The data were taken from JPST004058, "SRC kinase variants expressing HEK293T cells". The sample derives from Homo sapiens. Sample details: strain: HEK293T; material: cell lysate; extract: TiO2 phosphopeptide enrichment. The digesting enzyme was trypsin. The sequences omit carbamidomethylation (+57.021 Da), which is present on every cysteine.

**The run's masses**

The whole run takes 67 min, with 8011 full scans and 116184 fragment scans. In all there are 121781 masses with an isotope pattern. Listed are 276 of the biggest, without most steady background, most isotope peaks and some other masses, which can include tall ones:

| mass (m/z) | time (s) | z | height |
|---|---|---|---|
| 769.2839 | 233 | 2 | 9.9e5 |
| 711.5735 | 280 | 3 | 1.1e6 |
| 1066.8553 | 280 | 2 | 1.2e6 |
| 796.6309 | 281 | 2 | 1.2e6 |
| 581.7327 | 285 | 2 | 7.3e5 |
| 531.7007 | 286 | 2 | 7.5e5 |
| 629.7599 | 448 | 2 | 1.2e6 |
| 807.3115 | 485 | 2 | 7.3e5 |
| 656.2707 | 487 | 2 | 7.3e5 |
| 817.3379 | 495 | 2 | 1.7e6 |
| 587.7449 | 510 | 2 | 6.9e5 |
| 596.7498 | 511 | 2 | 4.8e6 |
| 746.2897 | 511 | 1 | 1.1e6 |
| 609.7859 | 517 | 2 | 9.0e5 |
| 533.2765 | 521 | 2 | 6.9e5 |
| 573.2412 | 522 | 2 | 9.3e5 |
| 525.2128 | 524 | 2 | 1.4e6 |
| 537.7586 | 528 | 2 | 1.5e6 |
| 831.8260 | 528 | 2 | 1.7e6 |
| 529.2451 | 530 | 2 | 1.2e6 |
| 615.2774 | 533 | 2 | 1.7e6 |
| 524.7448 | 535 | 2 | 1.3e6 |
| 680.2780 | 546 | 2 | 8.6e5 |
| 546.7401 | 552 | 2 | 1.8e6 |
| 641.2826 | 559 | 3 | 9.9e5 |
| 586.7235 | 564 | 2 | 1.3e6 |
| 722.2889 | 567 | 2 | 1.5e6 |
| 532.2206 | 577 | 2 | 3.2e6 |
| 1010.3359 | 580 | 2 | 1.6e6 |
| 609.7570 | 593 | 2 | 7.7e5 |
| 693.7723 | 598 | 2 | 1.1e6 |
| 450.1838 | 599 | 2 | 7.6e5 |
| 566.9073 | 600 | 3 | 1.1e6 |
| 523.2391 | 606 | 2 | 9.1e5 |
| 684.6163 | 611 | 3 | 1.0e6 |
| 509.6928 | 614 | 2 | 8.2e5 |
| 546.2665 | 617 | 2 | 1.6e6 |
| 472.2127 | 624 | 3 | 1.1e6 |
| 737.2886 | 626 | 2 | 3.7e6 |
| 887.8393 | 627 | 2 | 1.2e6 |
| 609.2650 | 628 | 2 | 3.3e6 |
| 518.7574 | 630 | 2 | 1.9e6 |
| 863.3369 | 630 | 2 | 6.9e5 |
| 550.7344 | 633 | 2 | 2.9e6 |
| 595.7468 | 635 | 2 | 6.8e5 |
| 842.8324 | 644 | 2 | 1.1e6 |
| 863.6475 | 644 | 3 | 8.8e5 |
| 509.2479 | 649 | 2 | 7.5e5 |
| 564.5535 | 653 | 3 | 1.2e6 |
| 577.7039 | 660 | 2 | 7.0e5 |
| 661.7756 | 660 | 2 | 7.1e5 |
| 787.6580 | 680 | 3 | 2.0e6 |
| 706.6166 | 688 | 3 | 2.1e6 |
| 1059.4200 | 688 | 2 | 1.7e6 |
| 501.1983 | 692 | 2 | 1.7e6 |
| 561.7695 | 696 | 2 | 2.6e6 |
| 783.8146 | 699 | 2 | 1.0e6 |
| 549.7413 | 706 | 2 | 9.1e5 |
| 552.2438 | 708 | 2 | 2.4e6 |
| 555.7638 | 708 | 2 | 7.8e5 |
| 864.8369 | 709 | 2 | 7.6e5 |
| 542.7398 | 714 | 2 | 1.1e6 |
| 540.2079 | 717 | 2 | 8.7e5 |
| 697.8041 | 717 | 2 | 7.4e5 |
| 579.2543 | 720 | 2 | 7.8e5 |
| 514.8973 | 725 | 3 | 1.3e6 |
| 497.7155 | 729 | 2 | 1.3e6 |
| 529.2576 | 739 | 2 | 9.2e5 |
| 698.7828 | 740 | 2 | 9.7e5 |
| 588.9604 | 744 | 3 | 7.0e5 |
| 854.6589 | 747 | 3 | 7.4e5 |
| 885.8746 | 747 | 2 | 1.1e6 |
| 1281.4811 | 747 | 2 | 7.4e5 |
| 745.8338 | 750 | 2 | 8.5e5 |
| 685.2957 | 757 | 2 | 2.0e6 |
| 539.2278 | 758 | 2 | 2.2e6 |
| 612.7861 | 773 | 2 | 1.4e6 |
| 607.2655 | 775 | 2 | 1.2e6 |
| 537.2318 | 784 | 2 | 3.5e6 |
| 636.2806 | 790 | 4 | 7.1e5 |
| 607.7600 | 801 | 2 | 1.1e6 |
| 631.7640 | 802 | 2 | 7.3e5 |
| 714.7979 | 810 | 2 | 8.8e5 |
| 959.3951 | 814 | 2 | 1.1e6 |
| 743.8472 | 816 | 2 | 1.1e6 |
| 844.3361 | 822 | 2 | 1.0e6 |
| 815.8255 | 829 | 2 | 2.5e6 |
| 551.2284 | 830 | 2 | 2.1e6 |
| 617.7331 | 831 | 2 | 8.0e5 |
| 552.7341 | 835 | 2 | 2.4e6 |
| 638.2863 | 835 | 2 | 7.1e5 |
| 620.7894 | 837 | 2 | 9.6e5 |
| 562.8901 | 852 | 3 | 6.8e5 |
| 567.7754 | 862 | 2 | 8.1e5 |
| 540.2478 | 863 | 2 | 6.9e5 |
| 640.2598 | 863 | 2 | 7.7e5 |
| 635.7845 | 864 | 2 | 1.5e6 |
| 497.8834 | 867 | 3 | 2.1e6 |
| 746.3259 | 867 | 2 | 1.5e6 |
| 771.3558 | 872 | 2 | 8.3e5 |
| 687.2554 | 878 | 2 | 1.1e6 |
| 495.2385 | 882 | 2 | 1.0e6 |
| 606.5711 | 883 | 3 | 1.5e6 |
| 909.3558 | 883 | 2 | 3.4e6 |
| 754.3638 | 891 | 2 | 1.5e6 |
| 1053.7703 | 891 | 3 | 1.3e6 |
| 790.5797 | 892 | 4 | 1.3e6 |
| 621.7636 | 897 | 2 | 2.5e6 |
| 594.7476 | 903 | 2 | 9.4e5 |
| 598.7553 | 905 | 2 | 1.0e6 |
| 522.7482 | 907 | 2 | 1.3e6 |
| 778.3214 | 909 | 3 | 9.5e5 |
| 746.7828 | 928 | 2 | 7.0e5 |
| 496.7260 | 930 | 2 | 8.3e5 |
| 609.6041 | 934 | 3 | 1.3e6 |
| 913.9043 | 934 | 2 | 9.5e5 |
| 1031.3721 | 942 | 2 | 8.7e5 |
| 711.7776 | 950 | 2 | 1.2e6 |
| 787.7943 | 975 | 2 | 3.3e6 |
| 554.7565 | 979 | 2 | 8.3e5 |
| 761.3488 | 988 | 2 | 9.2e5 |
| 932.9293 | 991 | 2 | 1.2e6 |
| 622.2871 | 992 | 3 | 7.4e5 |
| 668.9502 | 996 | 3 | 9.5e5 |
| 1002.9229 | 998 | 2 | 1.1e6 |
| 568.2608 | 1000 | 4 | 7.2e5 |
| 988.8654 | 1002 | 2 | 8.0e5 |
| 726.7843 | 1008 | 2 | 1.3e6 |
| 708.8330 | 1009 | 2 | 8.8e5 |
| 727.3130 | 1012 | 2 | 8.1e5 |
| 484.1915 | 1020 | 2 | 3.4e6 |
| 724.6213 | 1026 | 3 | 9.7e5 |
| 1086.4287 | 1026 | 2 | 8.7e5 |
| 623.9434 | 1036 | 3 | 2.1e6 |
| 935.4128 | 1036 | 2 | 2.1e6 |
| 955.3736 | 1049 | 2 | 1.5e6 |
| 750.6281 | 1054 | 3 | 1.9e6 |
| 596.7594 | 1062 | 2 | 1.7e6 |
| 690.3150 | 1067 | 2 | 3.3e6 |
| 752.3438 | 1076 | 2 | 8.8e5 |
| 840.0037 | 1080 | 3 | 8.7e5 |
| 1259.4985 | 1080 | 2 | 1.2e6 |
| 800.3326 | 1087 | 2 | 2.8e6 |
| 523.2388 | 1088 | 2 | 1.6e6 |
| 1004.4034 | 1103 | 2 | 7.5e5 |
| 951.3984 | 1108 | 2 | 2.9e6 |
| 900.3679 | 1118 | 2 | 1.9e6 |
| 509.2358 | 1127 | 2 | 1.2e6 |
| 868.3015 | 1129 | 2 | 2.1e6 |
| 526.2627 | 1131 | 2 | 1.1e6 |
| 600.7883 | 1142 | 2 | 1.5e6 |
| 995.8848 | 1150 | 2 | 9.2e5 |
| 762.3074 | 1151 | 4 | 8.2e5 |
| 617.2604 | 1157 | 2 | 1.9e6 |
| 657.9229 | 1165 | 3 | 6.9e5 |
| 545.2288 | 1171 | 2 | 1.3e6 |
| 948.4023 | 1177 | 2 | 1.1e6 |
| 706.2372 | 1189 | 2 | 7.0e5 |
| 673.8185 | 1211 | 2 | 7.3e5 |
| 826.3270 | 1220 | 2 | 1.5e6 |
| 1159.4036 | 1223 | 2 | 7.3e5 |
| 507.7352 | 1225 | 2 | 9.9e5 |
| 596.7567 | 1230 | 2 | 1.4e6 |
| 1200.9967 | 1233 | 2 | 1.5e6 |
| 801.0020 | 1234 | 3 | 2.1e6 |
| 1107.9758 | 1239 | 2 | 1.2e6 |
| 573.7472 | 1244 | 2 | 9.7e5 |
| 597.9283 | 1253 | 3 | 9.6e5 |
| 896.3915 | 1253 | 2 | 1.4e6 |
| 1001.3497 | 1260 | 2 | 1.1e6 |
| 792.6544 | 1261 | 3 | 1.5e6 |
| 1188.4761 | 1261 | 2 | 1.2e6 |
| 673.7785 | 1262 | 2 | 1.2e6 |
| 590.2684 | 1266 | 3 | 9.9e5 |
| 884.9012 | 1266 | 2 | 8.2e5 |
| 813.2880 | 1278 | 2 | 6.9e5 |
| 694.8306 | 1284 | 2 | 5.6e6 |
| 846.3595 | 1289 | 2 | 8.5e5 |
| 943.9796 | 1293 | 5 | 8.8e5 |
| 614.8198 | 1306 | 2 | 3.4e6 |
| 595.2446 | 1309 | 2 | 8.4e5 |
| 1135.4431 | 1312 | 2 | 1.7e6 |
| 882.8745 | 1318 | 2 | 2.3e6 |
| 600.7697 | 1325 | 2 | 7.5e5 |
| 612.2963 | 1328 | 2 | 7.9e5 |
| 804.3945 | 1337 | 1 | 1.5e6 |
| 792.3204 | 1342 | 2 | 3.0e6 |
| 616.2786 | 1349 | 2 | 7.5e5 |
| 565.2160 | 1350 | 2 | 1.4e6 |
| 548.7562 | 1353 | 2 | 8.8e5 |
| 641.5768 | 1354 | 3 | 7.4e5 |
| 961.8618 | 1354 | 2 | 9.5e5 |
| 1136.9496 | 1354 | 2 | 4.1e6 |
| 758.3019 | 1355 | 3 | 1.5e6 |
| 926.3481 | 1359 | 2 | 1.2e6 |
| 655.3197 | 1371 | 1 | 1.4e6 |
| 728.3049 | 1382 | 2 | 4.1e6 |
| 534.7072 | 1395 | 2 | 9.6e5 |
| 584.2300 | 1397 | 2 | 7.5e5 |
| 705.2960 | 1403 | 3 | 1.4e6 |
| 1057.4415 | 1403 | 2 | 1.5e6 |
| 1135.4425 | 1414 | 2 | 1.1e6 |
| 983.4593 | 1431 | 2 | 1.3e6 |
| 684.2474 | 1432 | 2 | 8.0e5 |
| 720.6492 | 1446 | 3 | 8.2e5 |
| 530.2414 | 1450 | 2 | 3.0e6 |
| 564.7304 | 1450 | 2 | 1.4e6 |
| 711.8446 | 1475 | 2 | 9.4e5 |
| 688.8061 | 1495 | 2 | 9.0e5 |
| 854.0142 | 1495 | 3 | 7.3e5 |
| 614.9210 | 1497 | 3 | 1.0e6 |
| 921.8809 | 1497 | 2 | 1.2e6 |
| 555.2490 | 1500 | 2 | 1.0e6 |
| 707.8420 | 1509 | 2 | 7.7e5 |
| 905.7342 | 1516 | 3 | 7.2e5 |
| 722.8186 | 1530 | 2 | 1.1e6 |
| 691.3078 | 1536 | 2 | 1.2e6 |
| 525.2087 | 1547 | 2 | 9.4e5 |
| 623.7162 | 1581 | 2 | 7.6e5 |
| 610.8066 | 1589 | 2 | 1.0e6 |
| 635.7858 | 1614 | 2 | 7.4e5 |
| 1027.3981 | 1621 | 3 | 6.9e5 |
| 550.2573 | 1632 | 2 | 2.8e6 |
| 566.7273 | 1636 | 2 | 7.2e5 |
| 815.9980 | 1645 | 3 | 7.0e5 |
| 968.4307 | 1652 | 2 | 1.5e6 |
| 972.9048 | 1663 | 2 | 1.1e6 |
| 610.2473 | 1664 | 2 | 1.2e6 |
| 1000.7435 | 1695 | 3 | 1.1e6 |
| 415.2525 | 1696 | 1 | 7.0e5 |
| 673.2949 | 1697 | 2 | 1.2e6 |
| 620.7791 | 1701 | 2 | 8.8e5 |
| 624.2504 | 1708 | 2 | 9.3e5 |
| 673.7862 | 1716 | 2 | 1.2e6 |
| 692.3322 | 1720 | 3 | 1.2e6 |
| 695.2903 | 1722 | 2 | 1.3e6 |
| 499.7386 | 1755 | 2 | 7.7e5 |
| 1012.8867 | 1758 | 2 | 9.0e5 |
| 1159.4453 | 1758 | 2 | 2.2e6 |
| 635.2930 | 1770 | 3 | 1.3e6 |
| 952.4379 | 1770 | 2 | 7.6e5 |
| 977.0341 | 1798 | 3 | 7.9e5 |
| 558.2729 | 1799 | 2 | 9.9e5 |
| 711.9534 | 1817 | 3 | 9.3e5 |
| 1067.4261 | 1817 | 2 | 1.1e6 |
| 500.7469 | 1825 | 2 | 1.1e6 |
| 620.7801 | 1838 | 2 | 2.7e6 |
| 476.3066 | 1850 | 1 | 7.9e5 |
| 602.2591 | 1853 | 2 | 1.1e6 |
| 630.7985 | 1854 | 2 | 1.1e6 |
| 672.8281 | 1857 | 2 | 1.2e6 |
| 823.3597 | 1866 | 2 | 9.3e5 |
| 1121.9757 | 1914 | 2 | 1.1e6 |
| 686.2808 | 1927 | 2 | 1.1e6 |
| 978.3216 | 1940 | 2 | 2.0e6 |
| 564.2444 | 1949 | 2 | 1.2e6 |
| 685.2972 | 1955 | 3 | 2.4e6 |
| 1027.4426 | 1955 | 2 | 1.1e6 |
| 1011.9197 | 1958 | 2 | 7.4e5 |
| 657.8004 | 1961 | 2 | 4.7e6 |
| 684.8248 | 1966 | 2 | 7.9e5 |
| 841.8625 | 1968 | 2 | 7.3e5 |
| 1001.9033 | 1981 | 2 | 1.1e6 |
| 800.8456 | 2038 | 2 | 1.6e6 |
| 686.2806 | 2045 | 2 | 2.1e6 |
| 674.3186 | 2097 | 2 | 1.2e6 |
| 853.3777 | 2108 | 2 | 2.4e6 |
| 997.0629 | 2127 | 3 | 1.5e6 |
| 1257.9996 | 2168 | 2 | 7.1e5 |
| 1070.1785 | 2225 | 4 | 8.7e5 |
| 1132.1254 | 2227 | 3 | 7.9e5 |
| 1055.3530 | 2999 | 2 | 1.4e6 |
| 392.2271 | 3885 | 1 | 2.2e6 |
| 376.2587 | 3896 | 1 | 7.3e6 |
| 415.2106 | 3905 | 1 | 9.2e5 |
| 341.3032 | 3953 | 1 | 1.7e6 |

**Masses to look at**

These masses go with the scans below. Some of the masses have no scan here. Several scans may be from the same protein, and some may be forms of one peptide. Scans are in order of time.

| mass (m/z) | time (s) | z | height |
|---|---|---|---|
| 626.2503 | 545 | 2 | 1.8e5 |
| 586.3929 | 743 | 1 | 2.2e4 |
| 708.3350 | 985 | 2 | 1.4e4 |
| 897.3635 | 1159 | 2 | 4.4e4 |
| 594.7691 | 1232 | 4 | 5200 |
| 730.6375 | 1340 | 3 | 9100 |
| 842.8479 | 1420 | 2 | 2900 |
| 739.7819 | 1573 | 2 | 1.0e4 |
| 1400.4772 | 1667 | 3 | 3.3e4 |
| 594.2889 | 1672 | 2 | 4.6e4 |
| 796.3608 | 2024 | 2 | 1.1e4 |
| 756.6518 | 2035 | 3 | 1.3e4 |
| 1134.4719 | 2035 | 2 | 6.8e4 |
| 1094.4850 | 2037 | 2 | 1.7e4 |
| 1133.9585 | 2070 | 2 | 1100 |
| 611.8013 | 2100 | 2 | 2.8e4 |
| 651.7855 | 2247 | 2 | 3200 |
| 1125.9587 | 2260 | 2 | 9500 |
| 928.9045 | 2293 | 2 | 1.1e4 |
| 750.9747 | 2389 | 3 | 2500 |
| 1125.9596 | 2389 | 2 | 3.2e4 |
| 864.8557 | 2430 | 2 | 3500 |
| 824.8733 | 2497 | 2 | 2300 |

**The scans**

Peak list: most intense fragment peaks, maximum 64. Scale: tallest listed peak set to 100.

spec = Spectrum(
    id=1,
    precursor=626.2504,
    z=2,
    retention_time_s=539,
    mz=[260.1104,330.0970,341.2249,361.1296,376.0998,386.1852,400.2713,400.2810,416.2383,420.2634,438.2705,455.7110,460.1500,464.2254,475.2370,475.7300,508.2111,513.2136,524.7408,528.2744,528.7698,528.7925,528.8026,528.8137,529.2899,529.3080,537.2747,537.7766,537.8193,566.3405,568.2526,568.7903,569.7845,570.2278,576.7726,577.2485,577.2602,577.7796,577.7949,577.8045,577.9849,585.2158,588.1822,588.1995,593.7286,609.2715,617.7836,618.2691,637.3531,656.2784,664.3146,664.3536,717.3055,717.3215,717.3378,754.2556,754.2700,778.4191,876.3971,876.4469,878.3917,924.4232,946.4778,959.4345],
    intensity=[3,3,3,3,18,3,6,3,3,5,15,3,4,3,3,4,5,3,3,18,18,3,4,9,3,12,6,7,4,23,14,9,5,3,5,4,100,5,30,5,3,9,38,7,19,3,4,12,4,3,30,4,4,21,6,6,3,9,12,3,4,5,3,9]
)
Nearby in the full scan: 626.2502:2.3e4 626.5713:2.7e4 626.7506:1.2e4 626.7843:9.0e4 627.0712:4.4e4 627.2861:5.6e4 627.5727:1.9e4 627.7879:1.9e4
Annotation:
400.27 y3
664.31 y5
876.40 y7
376.10 b3
588.18 b5
566.34 y5-H3PO4
778.42 y7-H3PO4
959.43 y8-H3PO4
754.26 b7-H3PO4
577.26 prec-H3PO4++
Match: HGT(+79.97)PDPS(+79.97)PRK 0.90
Source protein: BUD13 homolog (BUD13, Q9BRD0)

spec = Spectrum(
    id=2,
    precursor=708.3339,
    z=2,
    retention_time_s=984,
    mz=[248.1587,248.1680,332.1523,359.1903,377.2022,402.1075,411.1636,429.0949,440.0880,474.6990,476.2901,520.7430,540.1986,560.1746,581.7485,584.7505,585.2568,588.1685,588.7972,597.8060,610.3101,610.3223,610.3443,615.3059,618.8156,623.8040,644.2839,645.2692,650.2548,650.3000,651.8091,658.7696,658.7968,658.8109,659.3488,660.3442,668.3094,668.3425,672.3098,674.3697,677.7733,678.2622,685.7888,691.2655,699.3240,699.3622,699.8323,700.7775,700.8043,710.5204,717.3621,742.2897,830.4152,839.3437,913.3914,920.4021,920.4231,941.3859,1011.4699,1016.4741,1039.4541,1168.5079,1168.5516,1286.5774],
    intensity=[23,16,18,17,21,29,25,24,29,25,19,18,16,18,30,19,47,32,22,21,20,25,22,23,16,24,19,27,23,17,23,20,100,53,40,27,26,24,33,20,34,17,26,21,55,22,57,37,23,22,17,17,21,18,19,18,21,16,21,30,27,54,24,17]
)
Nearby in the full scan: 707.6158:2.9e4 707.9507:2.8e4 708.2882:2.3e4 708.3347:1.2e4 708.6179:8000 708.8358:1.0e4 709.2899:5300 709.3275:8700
Annotation:
248.16 y2
377.20 y3
674.37 y6
658.80 y11++
742.29 b6
839.34 b7
1039.45 b9
1168.51 b10
584.75 b10++
359.19 y3-H2O
411.16 b7-H2O++
659.35 prec-H3PO4++
699.32 prec-H2O++
Match: VGY(+79.97)REGPTVETK 0.90
Source protein: Uncharacterized protein KIAA1143 (KIAA1143, Q96AT1)

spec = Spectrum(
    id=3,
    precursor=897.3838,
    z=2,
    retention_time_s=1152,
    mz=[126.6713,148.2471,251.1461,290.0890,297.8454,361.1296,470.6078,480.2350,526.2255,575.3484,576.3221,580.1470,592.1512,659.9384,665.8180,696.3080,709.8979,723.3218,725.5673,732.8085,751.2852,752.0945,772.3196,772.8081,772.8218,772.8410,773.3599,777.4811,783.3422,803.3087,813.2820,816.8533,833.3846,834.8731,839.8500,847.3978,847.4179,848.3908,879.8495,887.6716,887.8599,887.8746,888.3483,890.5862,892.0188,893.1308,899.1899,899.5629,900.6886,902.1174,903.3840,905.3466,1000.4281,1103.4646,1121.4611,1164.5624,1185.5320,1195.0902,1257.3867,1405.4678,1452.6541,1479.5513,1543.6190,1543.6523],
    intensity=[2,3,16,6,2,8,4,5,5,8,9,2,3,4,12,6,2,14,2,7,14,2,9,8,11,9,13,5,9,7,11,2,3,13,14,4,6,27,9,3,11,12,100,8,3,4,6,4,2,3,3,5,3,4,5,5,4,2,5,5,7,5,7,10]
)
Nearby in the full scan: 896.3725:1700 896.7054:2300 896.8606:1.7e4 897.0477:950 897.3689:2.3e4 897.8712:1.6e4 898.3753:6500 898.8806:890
Annotation:
1543.62 y14
772.32 y14++
251.15 b2
696.31 b6
783.34 b7
1479.55 b13
723.32 y14-H3PO4++
1121.46 b11-H3PO4
848.39 prec-H3PO4++
772.82 y14++ M+1
Match: LHPCTSSGPDS(+79.97)PYPAK 0.80; else LHPCTSSGPDSPY(+79.97)PAK 0.10
Source protein: Unconventional myosin-XIX (MYO19, Q96H55)

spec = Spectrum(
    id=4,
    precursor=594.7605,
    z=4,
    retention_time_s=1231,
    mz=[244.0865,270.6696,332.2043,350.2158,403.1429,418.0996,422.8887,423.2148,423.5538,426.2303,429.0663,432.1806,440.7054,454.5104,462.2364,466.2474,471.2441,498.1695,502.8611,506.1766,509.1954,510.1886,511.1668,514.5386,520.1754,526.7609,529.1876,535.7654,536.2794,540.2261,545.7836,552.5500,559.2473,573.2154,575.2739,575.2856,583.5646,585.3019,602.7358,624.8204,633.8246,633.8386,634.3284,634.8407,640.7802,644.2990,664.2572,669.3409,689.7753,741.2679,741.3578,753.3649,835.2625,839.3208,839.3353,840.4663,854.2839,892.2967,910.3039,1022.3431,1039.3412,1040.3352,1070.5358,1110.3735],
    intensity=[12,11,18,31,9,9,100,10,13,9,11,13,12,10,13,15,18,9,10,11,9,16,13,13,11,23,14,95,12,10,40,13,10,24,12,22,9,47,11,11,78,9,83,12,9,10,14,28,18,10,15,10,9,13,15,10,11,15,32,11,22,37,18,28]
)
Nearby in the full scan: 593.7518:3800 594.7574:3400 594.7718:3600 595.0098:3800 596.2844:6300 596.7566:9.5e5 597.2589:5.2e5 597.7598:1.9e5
Annotation:
471.24 y8++
1070.54 y9
535.77 y9++
585.30 y10++
633.82 y11++
422.89 y11+++
669.34 y12++
910.30 b7
1039.34 b8
520.18 b8++
1110.37 b9
462.24 y8-H2O++
526.76 y9-H2O++
624.82 y11-H2O++
753.36 y14-H2O++
835.26 b6-H2O
892.30 b7-H2O
511.17 b8-H2O++
634.33 y11++ M+1
Match: EHLDDY(+79.97)GEAPVETDGEHVKR 0.90
Source protein: Ski-like protein (SKIL, P12757)

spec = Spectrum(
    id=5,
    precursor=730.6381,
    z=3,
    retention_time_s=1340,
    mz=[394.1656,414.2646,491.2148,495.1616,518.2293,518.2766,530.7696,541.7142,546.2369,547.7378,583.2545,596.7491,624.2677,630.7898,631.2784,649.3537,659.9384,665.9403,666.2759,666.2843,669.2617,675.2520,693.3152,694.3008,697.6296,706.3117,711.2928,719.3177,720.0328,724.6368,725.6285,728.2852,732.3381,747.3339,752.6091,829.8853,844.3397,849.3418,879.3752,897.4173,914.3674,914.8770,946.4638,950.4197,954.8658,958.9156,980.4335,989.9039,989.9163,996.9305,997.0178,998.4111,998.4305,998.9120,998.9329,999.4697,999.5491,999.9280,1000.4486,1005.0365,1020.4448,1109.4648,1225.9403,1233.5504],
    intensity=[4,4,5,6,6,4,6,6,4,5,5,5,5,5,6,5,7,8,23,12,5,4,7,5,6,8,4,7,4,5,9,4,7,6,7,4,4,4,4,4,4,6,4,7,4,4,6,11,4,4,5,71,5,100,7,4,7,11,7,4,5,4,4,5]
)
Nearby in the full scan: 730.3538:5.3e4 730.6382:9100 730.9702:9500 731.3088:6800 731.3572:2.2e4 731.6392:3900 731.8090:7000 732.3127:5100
Annotation:
546.24 y3
693.32 y4
879.38 y6
980.43 y7
1109.46 y8
914.37 y15++
998.41 y17++
665.94 y17+++
849.34 b9
747.33 y5-NH3
989.90 y17-NH3++
596.75 b12-H2O++
724.64 prec-H2O+++
914.88 y15++ M+1
998.91 y17++ M+1
Match: GHPAGGEENMTETDAFY(+79.97)KR 0.90
Source protein: Caspase-6 (CASP6, P55212)

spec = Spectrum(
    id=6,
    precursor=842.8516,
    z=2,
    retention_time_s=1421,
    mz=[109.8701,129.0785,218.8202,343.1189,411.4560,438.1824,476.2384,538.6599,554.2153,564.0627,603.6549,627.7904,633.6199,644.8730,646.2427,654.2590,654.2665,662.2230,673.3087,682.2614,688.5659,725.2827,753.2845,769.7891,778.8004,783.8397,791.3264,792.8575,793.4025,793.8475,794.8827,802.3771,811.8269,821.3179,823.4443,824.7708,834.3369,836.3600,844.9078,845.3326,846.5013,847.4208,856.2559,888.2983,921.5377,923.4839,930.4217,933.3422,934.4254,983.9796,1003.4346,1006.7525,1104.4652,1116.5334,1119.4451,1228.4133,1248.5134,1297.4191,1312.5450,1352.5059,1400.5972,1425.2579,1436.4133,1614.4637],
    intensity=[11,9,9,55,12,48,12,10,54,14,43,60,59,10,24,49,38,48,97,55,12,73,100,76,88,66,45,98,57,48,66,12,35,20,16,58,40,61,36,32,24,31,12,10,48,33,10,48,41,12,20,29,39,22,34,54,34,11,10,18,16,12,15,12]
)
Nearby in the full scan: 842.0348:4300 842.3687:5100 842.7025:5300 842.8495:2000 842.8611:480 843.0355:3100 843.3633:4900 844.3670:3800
Annotation:
438.18 y3
753.28 y6
682.26 b5
1003.43 b8
769.79 b12++
654.26 a5
793.85 prec-H3PO4++
834.34 prec-NH3++
Match: YS(+79.97)THLHLAEDCMK 0.65; else YST(+79.97)HLHLAEDCMK 0.30
Source protein: Syntaxin-binding protein 1 (STXBP1, P61764)

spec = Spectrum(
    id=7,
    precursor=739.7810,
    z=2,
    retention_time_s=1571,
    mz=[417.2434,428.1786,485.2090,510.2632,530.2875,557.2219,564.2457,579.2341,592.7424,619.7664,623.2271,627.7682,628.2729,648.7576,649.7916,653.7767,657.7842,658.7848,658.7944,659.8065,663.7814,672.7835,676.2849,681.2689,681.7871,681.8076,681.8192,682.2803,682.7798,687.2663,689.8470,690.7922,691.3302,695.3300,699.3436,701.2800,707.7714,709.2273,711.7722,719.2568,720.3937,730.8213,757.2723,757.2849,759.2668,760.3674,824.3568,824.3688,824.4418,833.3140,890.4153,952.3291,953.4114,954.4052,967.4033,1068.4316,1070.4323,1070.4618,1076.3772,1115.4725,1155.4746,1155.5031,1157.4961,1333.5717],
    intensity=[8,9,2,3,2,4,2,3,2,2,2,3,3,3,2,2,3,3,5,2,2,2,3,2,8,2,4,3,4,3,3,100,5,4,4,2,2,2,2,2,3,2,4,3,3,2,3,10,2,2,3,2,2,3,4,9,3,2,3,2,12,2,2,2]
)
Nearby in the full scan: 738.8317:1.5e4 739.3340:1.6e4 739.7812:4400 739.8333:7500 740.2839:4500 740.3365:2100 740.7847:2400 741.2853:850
Annotation:
417.24 y3
695.33 y5
824.37 y6
953.41 y7
1068.43 y8
1155.47 y9
627.77 y10++
760.37 y6-CH4SO
428.18 b5-H3PO4
557.22 b6-H3PO4
833.31 b8-H3PO4
690.79 prec-H3PO4++
628.27 y10++ M+1
Match: GS(+79.97)VSDEEM(+15.99)MELR 0.65; else GS(+79.97)VSDEEMM(+15.99)ELR 0.30
Source protein: Plastin-2 (LCP1, P13796)

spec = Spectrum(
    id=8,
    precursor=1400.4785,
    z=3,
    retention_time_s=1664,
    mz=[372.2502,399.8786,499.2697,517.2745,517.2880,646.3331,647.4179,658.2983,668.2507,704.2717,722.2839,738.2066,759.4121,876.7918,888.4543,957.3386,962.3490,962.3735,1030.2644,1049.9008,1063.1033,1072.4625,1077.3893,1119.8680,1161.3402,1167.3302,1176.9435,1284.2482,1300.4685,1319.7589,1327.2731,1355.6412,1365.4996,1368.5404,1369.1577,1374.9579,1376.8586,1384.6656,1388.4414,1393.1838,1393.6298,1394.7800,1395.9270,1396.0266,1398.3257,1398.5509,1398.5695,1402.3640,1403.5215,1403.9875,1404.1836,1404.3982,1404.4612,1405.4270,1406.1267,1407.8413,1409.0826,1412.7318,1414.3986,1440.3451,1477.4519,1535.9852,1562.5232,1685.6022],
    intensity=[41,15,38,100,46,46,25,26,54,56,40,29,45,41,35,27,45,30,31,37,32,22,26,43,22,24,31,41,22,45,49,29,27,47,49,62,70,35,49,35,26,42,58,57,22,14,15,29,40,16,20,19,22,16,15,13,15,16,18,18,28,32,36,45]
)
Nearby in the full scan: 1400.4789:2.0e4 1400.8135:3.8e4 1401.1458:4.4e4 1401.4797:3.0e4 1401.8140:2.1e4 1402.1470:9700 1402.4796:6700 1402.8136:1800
Annotation:
517.27 y5
646.33 y6
759.41 y7
888.45 y8
1176.94 y20++
704.27 b6
962.35 b8
1077.39 b9
1394.78 prec-NH3+++
Match: KEDSDEEEDDDS(+79.97)EEDEEDDEDEDEDEDEIEPAAMK 0.60
Source protein: Nucleolin (NCL, P19338), if the peptide is right

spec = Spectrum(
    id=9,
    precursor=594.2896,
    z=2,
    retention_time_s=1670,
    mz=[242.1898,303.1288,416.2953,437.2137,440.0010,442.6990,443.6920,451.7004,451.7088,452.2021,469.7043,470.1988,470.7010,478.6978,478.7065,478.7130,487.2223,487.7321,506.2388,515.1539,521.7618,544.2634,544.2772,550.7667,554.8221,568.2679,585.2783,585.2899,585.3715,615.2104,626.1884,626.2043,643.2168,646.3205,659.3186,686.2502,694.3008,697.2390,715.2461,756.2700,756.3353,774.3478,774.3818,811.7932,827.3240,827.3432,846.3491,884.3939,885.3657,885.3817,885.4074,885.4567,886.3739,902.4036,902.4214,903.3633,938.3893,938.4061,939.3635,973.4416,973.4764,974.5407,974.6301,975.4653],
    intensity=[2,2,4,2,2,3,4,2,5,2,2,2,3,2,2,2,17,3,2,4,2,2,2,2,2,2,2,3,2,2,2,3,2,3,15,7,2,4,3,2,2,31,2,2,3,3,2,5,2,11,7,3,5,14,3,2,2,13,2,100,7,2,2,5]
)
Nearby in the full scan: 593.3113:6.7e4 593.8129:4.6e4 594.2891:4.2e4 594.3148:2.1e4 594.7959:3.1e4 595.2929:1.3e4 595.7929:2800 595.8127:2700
Annotation:
659.32 y5
774.35 y6
902.40 y7
451.70 y7++
973.44 y8
487.22 y8++
756.34 y6-H2O
884.39 y7-H2O
885.38 y7-NH3
442.70 y7-H2O++
478.71 y8-NH3++
585.28 prec-H2O++
515.15 internal-DY(+79.97)GV
452.20 y7++ M+1
Match: TIAQDY(+79.97)GVLK 0.90
Source protein: Peroxiredoxin-1 (PRDX1, Q06830)

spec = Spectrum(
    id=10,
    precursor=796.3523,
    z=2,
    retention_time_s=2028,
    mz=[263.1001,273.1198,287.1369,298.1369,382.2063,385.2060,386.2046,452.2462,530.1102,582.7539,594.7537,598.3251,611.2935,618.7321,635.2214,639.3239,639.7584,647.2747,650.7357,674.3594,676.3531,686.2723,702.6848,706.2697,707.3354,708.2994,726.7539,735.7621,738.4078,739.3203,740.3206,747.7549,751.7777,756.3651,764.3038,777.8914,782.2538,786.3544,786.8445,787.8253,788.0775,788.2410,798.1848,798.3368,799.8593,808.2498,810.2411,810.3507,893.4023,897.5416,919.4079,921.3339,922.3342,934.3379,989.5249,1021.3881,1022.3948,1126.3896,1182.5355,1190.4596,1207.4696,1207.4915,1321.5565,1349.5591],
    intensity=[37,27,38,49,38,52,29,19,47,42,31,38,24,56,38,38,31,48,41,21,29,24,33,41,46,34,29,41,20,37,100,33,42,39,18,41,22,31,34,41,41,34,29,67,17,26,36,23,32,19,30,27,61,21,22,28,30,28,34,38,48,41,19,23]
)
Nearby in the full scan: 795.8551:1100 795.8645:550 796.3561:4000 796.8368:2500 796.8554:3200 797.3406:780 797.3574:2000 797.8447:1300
Annotation:
897.54 y8
639.32 y10++
808.25 b5
921.33 b6
530.11 a3
787.83 prec-NH3++
Match: AY(+79.97)Y(+79.97)HLLEQVAPK 0.90
Source protein: Plastin-2 (LCP1, P13796)

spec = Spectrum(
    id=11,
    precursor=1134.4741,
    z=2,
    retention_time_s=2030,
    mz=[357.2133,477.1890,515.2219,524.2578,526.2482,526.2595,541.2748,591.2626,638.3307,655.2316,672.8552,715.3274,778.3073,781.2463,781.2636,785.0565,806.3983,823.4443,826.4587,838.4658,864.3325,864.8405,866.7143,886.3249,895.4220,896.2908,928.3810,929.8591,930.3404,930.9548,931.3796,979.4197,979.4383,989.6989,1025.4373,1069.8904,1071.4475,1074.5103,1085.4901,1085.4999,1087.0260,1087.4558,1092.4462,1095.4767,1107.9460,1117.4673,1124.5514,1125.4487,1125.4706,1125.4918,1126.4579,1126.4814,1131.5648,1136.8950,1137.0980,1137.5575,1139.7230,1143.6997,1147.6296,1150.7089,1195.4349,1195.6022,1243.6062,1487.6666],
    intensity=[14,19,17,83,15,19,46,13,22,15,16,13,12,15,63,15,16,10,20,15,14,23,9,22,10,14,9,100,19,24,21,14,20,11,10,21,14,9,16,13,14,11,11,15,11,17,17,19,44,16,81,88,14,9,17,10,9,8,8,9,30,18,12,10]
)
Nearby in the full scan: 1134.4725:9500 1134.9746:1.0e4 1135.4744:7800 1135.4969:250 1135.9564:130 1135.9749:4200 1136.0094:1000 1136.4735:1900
Annotation:
781.26 y6
896.29 y7
1195.43 y10
864.33 y15++
929.86 y16++
541.27 b5
638.33 b6
1243.61 b12
1487.67 b14
778.31 y13-H2O++
524.26 b5-NH3
806.40 b8-NH3
1085.49 prec-H3PO4++
1125.47 prec-H2O++
864.84 y15++ M+1
Match: QPAIMPGQSYGLEDGSCSY(+79.97)K 0.60; else QPAIMPGQSYGLEDGSCS(+79.97)YK 0.20; else QPAIMPGQSYGLEDGS(+79.97)CSYK 0.10
Source protein: Heterogeneous nuclear ribonucleoprotein L (HNRNPL, P14866)

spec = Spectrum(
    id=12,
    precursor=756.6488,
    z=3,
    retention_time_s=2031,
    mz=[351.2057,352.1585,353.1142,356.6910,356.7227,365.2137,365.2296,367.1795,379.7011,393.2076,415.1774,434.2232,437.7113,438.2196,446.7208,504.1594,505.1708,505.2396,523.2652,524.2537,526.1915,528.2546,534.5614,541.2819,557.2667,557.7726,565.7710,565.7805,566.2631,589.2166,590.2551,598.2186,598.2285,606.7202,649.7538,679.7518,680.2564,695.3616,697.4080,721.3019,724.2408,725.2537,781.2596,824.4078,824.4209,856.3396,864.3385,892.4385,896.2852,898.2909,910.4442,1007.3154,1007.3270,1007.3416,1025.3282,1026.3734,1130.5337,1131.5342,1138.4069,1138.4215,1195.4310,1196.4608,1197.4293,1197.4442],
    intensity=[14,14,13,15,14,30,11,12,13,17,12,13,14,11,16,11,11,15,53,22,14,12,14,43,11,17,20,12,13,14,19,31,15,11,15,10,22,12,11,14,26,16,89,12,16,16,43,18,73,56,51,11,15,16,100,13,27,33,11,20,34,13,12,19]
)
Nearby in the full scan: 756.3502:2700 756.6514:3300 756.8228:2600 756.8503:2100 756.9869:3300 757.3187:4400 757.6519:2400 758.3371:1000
Annotation:
724.24 y5
781.26 y6
896.29 y7
1025.33 y8
1138.41 y9
1195.43 y10
598.22 y10++
679.75 y11++
864.34 y15++
541.28 b5
695.36 b7
910.44 b9
1130.53 b11
1007.32 y8-H2O
504.16 y8-H2O++
589.22 y10-H2O++
393.21 b4-NH3
523.27 b5-H2O
524.25 b5-NH3
892.44 b9-H2O
590.26 internal-PGQSYG
1131.53 b11 M+1
Match: QPAIMPGQSYGLEDGSCSY(+79.97)K 0.90
Source protein: Heterogeneous nuclear ribonucleoprotein L (HNRNPL, P14866)

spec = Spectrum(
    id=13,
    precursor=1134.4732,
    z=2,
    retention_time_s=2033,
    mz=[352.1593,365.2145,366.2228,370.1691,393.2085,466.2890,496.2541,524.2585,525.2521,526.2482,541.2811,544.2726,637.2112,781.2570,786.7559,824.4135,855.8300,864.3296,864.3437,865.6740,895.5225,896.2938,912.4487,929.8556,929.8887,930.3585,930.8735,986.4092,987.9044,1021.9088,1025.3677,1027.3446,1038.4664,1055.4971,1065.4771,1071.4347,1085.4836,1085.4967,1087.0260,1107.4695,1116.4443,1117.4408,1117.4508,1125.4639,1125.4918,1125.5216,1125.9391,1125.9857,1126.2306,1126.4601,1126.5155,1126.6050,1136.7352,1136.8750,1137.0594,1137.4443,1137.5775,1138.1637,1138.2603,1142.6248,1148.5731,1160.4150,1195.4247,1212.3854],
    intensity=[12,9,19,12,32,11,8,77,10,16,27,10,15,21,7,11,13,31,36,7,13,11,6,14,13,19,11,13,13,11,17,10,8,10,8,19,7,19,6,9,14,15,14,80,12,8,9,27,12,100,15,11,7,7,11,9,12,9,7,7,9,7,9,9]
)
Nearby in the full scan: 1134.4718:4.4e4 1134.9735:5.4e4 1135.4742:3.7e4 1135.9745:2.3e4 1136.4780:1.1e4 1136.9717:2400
Same neutral mass as scan 12, at another charge and at about the same time. The peaks in common include scan 12's b5, y6, y7, y10 and y15++.
Annotation:
637.21 y4
781.26 y6
896.29 y7
1195.42 y10
864.33 y15++
929.86 y16++
986.41 y17++
1021.91 y18++
541.28 b5
855.83 y15-NH3++
393.21 b4-NH3
524.26 b5-NH3
1055.50 b10-H2O
1085.48 prec-H3PO4++
1125.46 prec-H2O++
1125.94 prec-NH3++
930.36 y16++ M+1
Match: QPAIMPGQSYGLEDGSCSY(+79.97)K 0.80; else QPAIMPGQSYGLEDGSCS(+79.97)YK 0.05
Source protein: Heterogeneous nuclear ribonucleoprotein L (HNRNPL, P14866)

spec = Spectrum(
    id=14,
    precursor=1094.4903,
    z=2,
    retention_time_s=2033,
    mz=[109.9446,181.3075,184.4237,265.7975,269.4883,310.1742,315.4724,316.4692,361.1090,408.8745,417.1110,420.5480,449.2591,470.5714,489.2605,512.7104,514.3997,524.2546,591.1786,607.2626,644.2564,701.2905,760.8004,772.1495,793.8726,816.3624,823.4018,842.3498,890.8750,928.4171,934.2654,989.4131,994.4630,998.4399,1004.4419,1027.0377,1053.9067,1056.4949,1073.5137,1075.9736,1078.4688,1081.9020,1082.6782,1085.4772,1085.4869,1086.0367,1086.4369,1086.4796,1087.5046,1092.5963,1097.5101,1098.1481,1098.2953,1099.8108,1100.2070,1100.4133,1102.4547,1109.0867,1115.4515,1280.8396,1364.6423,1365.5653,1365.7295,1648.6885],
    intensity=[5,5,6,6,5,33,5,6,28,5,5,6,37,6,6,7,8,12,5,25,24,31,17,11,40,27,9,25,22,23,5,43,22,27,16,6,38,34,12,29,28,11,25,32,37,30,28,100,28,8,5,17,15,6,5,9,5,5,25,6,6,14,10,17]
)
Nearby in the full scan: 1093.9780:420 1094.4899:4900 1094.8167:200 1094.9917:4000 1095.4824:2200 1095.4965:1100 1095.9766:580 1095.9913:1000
Annotation:
310.17 y2
701.29 y6
1115.45 y10
1365.57 y12
823.40 b8
1073.51 b10
524.25 b5-NH3
1056.49 b10-NH3
1085.49 prec-H2O++
Match: QPAIMPGQSYGLEDGSCSYK 0.60
Source protein: Heterogeneous nuclear ribonucleoprotein L (HNRNPL, P14866), if the peptide is right

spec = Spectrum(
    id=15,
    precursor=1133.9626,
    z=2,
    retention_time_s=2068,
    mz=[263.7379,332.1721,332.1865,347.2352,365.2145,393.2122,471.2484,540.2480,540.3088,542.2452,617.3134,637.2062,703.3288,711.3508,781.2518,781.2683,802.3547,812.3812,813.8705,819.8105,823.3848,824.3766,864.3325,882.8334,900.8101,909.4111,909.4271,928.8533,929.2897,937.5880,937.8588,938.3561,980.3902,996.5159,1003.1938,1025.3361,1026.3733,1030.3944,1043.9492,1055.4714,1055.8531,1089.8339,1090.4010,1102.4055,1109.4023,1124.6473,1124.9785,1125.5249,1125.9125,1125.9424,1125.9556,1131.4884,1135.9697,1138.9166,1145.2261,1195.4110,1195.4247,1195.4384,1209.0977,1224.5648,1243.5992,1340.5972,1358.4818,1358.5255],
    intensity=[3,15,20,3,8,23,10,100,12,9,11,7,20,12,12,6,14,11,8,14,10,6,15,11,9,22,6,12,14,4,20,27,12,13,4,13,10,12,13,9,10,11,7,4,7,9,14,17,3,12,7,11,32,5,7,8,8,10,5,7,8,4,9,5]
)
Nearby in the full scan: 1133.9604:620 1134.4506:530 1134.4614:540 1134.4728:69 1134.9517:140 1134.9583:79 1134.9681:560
Relative to scan 12, this peptide measures about 1.01 Da lighter. Recurring here: scan 12's y6, y8, y10 and y15++. Moved by the same mass: scan 12's b9 to 909.41.
Annotation:
637.21 y4
781.25 y6
1025.34 y8
1195.44 y10
1358.48 y11
864.33 y15++
937.86 y16++
393.21 b4
540.25 b5
909.41 b9
928.85 y16-H2O++
1224.56 b12-H2O
365.21 a4
938.36 y16++ M+1
Match: (-17.03)-QPAIM(+15.99)PGQSYGLEDGSCSY(+79.97)K 0.90
Source protein: Heterogeneous nuclear ribonucleoprotein L (HNRNPL, P14866)

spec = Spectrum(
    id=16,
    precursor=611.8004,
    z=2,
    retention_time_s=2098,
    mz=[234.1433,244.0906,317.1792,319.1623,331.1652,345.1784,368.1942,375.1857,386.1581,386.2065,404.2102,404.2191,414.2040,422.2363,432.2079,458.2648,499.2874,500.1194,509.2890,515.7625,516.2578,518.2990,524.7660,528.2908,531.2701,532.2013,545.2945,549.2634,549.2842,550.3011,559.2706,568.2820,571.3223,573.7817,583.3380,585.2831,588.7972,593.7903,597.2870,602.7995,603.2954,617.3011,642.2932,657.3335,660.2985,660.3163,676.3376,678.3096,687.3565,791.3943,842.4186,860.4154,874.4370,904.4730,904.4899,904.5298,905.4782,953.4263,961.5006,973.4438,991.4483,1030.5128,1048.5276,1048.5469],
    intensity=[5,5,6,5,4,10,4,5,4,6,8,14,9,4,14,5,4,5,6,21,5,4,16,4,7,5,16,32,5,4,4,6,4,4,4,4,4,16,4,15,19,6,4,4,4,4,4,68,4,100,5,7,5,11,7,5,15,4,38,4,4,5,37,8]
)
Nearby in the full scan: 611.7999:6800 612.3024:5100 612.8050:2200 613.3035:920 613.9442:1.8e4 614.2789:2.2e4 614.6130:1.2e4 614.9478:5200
Annotation:
234.14 y2
549.26 y4
678.31 y5
791.39 y6
904.47 y7
961.50 y8
1048.53 y9
524.77 y9++
568.28 y10++
432.21 b5
545.29 b6
860.42 b8
345.18 y3-H2O
660.30 y5-H2O
1030.51 y9-H2O
515.76 y9-H2O++
516.26 y9-NH3++
559.27 y10-H2O++
244.09 b3-H2O
414.20 b5-H2O
842.42 b8-H2O
404.21 a5
602.80 prec-H2O++
603.30 prec-NH3++
532.20 internal-EWES
Match: SSSGLLEWESK 0.99
Source protein: Heterogeneous nuclear ribonucleoprotein L (HNRNPL, P14866)

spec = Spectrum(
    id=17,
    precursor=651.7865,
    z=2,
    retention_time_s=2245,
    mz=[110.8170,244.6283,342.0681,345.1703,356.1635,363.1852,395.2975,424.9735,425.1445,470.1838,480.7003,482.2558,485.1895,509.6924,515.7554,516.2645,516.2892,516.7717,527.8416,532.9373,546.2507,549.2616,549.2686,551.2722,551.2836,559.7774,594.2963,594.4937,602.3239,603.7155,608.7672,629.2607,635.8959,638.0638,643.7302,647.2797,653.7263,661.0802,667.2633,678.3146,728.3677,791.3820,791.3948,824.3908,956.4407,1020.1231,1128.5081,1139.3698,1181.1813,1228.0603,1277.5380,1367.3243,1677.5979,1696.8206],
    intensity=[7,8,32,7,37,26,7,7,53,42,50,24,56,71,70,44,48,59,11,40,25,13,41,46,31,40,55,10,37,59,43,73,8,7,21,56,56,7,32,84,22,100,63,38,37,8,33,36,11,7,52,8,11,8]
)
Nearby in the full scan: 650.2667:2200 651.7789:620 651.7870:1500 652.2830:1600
Compared with scan 16, this peptide measures about 79.97 Da heavier. Recurring here: that scan's y4, y5 and y6. Shifted by that mass: that scan's y9 to 1128.51.
Annotation:
363.19 y3
549.27 y4
678.31 y5
791.39 y6
1128.51 y9
342.07 b3
345.17 y3-H2O
515.76 y9-H3PO4++
Match: SSS(+79.97)GLLEWESK 0.75; else S(+79.97)SSGLLEWESK 0.10; else SS(+79.97)SGLLEWESK 0.10
Source protein: Heterogeneous nuclear ribonucleoprotein L (HNRNPL, P14866)

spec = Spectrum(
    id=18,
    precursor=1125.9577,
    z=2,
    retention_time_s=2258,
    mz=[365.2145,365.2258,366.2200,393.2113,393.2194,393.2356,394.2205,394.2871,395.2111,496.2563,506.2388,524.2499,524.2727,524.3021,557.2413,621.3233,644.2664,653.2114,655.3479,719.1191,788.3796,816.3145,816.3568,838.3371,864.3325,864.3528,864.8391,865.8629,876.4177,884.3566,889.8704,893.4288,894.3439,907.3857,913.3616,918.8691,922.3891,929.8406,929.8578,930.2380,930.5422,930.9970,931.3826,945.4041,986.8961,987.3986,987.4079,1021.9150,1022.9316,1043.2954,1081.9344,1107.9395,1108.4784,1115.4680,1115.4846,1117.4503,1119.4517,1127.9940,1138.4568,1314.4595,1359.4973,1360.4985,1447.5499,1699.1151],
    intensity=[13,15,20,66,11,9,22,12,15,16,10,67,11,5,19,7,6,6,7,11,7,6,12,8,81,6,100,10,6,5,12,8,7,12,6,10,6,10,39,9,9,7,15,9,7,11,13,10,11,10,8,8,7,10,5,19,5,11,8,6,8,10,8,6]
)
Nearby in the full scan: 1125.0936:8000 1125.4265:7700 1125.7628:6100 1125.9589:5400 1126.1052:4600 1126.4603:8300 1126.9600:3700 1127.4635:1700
Against scan 15, the neutral mass is about 16.01 Da lighter. Shared peaks include that scan's b4 and y15++. Moved by the same mass, divided by the ion's charge: scan 15's b5 to 524.25, y16++ to 929.86.
Annotation:
557.24 y4
644.27 y5
816.31 y7
1115.47 y10
864.33 y15++
929.86 y16++
1021.92 y18++
393.21 b4
524.25 b5
893.43 b9
506.24 b5-H2O
788.38 b8-H2O
496.26 a5
1117.45 prec-NH3++
864.84 y15++ M+1
Match: (-17.03)-QPAIMPGQSY(+79.97)GLEDGSCSYK 0.75; else (-17.03)-QPAIMPGQS(+79.97)YGLEDGSCSYK 0.15
Source protein: Heterogeneous nuclear ribonucleoprotein L (HNRNPL, P14866)

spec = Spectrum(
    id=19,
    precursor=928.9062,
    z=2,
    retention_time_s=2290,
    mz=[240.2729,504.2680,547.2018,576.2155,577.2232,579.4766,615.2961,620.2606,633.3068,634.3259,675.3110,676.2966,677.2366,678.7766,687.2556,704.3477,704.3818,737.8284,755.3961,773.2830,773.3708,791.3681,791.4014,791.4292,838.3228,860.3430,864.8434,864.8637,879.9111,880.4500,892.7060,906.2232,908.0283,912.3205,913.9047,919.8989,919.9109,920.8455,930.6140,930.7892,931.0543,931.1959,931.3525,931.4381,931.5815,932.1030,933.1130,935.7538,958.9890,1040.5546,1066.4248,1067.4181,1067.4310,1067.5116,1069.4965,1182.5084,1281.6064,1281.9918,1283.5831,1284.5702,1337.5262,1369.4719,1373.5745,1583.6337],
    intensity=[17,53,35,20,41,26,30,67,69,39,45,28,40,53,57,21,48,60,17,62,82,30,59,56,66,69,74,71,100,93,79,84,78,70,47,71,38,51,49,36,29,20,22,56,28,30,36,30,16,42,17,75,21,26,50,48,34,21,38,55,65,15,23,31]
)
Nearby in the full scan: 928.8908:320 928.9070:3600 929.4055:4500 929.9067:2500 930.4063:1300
Annotation:
504.27 y4
633.31 y5
704.35 y6
791.37 y7
1182.51 y10
1281.61 y11
864.86 y14++
576.22 b4
1066.42 b8
577.22 b9++
615.30 y5-H2O
773.37 y7-H2O
773.28 b6-NH3
879.91 prec-H3PO4++
919.90 prec-H2O++
1067.43 b8 M+1
Match: KFGY(+79.97)VDFESAEDLEK 0.99
Source protein: Nucleolin (NCL, P19338)

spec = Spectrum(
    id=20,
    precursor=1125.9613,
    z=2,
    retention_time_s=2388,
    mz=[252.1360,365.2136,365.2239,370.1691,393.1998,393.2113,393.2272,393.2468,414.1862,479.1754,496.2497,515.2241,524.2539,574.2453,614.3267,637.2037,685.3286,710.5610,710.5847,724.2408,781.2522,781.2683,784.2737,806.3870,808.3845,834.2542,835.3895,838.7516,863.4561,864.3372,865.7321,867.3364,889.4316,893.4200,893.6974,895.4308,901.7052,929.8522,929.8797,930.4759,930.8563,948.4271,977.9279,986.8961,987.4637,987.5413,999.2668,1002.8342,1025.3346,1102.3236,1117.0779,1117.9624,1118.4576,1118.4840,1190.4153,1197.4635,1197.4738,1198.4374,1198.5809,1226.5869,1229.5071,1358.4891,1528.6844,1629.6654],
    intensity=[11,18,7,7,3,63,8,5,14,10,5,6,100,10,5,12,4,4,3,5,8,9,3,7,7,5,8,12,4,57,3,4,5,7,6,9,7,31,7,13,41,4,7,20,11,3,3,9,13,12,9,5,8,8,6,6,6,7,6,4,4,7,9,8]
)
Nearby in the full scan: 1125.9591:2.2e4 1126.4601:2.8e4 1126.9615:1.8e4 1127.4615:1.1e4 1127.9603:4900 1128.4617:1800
Relative to scan 15, the neutral mass is about 16.00 Da lighter. Shared peaks include scan 15's b4, y4, y6, y8, y11 and y15++. Moved by the same mass, divided by the ion's charge: that scan's b5 to 524.25, b9 to 893.42, y16++ to 929.85.
Annotation:
637.20 y4
724.24 y5
781.25 y6
1025.33 y8
1358.49 y11
864.34 y15++
929.85 y16++
393.21 b4
524.25 b5
806.39 b8
893.42 b9
1226.59 b12
252.14 a3
370.17 internal-PGQS
Match: (-17.03)-QPAIMPGQSYGLEDGSCSY(+79.97)K 0.85
Source protein: Heterogeneous nuclear ribonucleoprotein L (HNRNPL, P14866)

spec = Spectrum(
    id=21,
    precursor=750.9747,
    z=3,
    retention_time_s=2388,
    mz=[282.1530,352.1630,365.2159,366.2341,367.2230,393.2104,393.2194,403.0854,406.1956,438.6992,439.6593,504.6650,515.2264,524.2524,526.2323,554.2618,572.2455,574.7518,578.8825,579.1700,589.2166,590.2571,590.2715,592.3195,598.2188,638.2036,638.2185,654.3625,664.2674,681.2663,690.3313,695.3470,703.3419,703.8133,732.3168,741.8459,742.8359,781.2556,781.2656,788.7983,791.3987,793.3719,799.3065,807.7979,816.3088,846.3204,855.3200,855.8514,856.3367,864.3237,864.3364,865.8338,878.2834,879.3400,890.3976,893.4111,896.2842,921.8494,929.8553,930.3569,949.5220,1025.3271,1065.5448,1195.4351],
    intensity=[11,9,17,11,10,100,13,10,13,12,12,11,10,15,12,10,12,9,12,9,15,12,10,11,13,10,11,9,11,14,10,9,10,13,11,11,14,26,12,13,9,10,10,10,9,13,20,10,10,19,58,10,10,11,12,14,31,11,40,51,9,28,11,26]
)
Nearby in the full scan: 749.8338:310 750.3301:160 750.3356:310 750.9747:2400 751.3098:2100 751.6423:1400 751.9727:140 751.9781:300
Same neutral mass as scan 20, at another charge and at about the same time. Shared peaks include that scan's b4, b5, b9, y6, y8, y15++ and y16++.
Annotation:
781.26 y6
896.28 y7
1025.33 y8
1195.44 y10
598.22 y10++
864.34 y15++
929.86 y16++
393.21 b4
524.25 b5
893.41 b9
878.28 y7-H2O
589.22 y10-H2O++
855.32 y15-H2O++
365.22 a4
590.26 internal-PGQSYG
930.36 y16++ M+1
Match: (-17.03)-QPAIMPGQSYGLEDGSCSY(+79.97)K 0.90
Source protein: Heterogeneous nuclear ribonucleoprotein L (HNRNPL, P14866)

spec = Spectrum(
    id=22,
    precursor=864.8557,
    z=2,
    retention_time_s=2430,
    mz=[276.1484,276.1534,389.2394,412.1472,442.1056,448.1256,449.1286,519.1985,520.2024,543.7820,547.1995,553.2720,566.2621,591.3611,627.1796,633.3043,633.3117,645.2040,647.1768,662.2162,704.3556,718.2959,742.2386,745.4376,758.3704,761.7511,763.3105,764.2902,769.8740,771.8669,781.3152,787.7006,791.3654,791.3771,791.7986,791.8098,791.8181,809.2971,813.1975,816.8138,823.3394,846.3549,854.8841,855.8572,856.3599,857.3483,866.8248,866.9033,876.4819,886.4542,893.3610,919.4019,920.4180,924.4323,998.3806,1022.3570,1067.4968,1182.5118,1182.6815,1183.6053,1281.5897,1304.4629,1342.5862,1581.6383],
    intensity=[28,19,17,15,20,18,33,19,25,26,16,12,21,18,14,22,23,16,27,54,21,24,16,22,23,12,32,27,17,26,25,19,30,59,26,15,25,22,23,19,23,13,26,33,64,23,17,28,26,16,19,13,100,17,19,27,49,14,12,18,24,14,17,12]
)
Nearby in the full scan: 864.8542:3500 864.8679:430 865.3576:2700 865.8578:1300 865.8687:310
Compared with scan 19, the neutral mass is about 128.10 Da lighter. Shared peaks include scan 19's y5, y6, y7, y10 and y11. Moved by the same mass: scan 19's b4 to 448.13 (b3 here).
Annotation:
276.15 y2
389.24 y3
633.31 y5
704.36 y6
791.38 y7
920.42 y8
1067.50 y9
1182.51 y10
1281.59 y11
1581.64 y13
448.13 b3
547.20 b4
662.22 b5
809.30 b6
519.20 a4
855.86 prec-H2O++
856.36 prec-H2O++ M+1
Match: FGY(+79.97)VDFESAEDLEK 0.99
Source protein: Nucleolin (NCL, P19338)

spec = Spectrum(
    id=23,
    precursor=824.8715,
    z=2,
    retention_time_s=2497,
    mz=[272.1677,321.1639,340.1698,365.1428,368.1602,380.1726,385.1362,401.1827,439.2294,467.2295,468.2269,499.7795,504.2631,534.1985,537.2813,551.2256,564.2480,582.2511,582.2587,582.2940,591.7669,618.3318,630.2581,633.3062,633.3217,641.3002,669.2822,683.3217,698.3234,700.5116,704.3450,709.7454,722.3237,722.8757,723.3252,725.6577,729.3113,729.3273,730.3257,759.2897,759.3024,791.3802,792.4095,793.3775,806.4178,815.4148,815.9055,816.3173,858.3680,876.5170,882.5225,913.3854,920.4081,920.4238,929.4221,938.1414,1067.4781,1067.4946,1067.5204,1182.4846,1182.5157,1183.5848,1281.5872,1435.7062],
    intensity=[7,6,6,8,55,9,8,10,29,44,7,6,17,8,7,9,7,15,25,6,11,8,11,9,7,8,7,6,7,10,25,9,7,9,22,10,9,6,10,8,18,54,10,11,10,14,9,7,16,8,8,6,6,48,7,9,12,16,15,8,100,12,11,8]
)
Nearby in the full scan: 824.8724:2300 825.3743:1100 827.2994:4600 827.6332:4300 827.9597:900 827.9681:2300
Compared with scan 22, the neutral mass is about 79.97 Da lighter. Recurring here: that scan's y5, y6, y7, y8, y9, y10 and y11. Shifted by that mass: scan 22's b3 to 368.16, b4 to 467.23, b5 to 582.26, b6 to 729.33.
Annotation:
504.26 y4
633.31 y5
704.35 y6
791.38 y7
920.42 y8
1067.49 y9
1182.52 y10
591.77 y10++
1281.59 y11
641.30 y11++
368.16 b3
467.23 b4
582.26 b5
729.33 b6
858.37 b7
564.25 b5-H2O
340.17 a3
Match: FGYVDFESAEDLEK 0.99
Source protein: Nucleolin (NCL, P19338)

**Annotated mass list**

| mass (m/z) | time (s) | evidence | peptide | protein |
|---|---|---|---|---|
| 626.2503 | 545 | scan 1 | HGT(+79.97)PDPS(+79.97)PRK | BUD13 |
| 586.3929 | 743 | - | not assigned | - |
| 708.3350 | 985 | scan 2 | VGY(+79.97)REGPTVETK | KIAA1143 |
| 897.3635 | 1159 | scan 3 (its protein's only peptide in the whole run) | LHPCTSSGPDS(+79.97)PYPAK (site uncertain) | MYO19 (rests on one peptide) |
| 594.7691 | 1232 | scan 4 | EHLDDY(+79.97)GEAPVETDGEHVKR | SKIL |
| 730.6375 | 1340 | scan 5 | GHPAGGEENMTETDAFY(+79.97)KR | CASP6 |
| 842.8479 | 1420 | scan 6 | YS(+79.97)THLHLAEDCMK (site uncertain) | STXBP1 |
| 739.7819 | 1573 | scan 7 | GS(+79.97)VSDEEM(+15.99)MELR (site uncertain) | LCP1 |
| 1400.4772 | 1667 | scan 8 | KEDSDEEEDDDS(+79.97)EEDEEDDEDEDEDEDEIEPAAMK (uncertain) | NCL, if the peptide is right |
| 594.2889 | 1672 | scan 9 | TIAQDY(+79.97)GVLK | PRDX1 |
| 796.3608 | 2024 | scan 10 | AY(+79.97)Y(+79.97)HLLEQVAPK | LCP1 |
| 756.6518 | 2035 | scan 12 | QPAIMPGQSYGLEDGSCSY(+79.97)K | HNRNPL |
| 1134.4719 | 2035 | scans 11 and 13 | QPAIMPGQSYGLEDGSCSY(+79.97)K (site uncertain) | HNRNPL |
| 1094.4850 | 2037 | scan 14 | QPAIMPGQSYGLEDGSCSYK (uncertain) | HNRNPL, if the peptide is right |
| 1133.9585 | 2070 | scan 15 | (-17.03)-QPAIM(+15.99)PGQSYGLEDGSCSY(+79.97)K | HNRNPL |
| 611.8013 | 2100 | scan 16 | SSSGLLEWESK | HNRNPL |
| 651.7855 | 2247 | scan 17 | SSS(+79.97)GLLEWESK (site uncertain) | HNRNPL |
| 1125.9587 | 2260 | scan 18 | (-17.03)-QPAIMPGQSY(+79.97)GLEDGSCSYK (site uncertain) | HNRNPL |
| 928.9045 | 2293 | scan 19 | KFGY(+79.97)VDFESAEDLEK | NCL |
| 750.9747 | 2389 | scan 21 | (-17.03)-QPAIMPGQSYGLEDGSCSY(+79.97)K | HNRNPL |
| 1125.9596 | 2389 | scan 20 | (-17.03)-QPAIMPGQSYGLEDGSCSY(+79.97)K | HNRNPL |
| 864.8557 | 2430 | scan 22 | FGY(+79.97)VDFESAEDLEK | NCL |
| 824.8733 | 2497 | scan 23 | FGYVDFESAEDLEK | NCL |

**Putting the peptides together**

- Scans 7 and 10: 2 peptides of Plastin-2 (LCP1, P13796). These scans cover residues 4-15 and 298-309 of its 627 residues.
- Scans 11, 12, 13, 15, 16, 17, 18, 20 and 21: 2 peptides of Heterogeneous nuclear ribonucleoprotein L (HNRNPL, P14866). These scans cover residues 456-475 and 542-552 of its 589 residues. Scan 14 may belong here too.
- Scans 19, 22 and 23: 2 peptides of Nucleolin (NCL, P19338). These scans cover residues 348-362 of its 710 residues. Scan 8 may belong here too.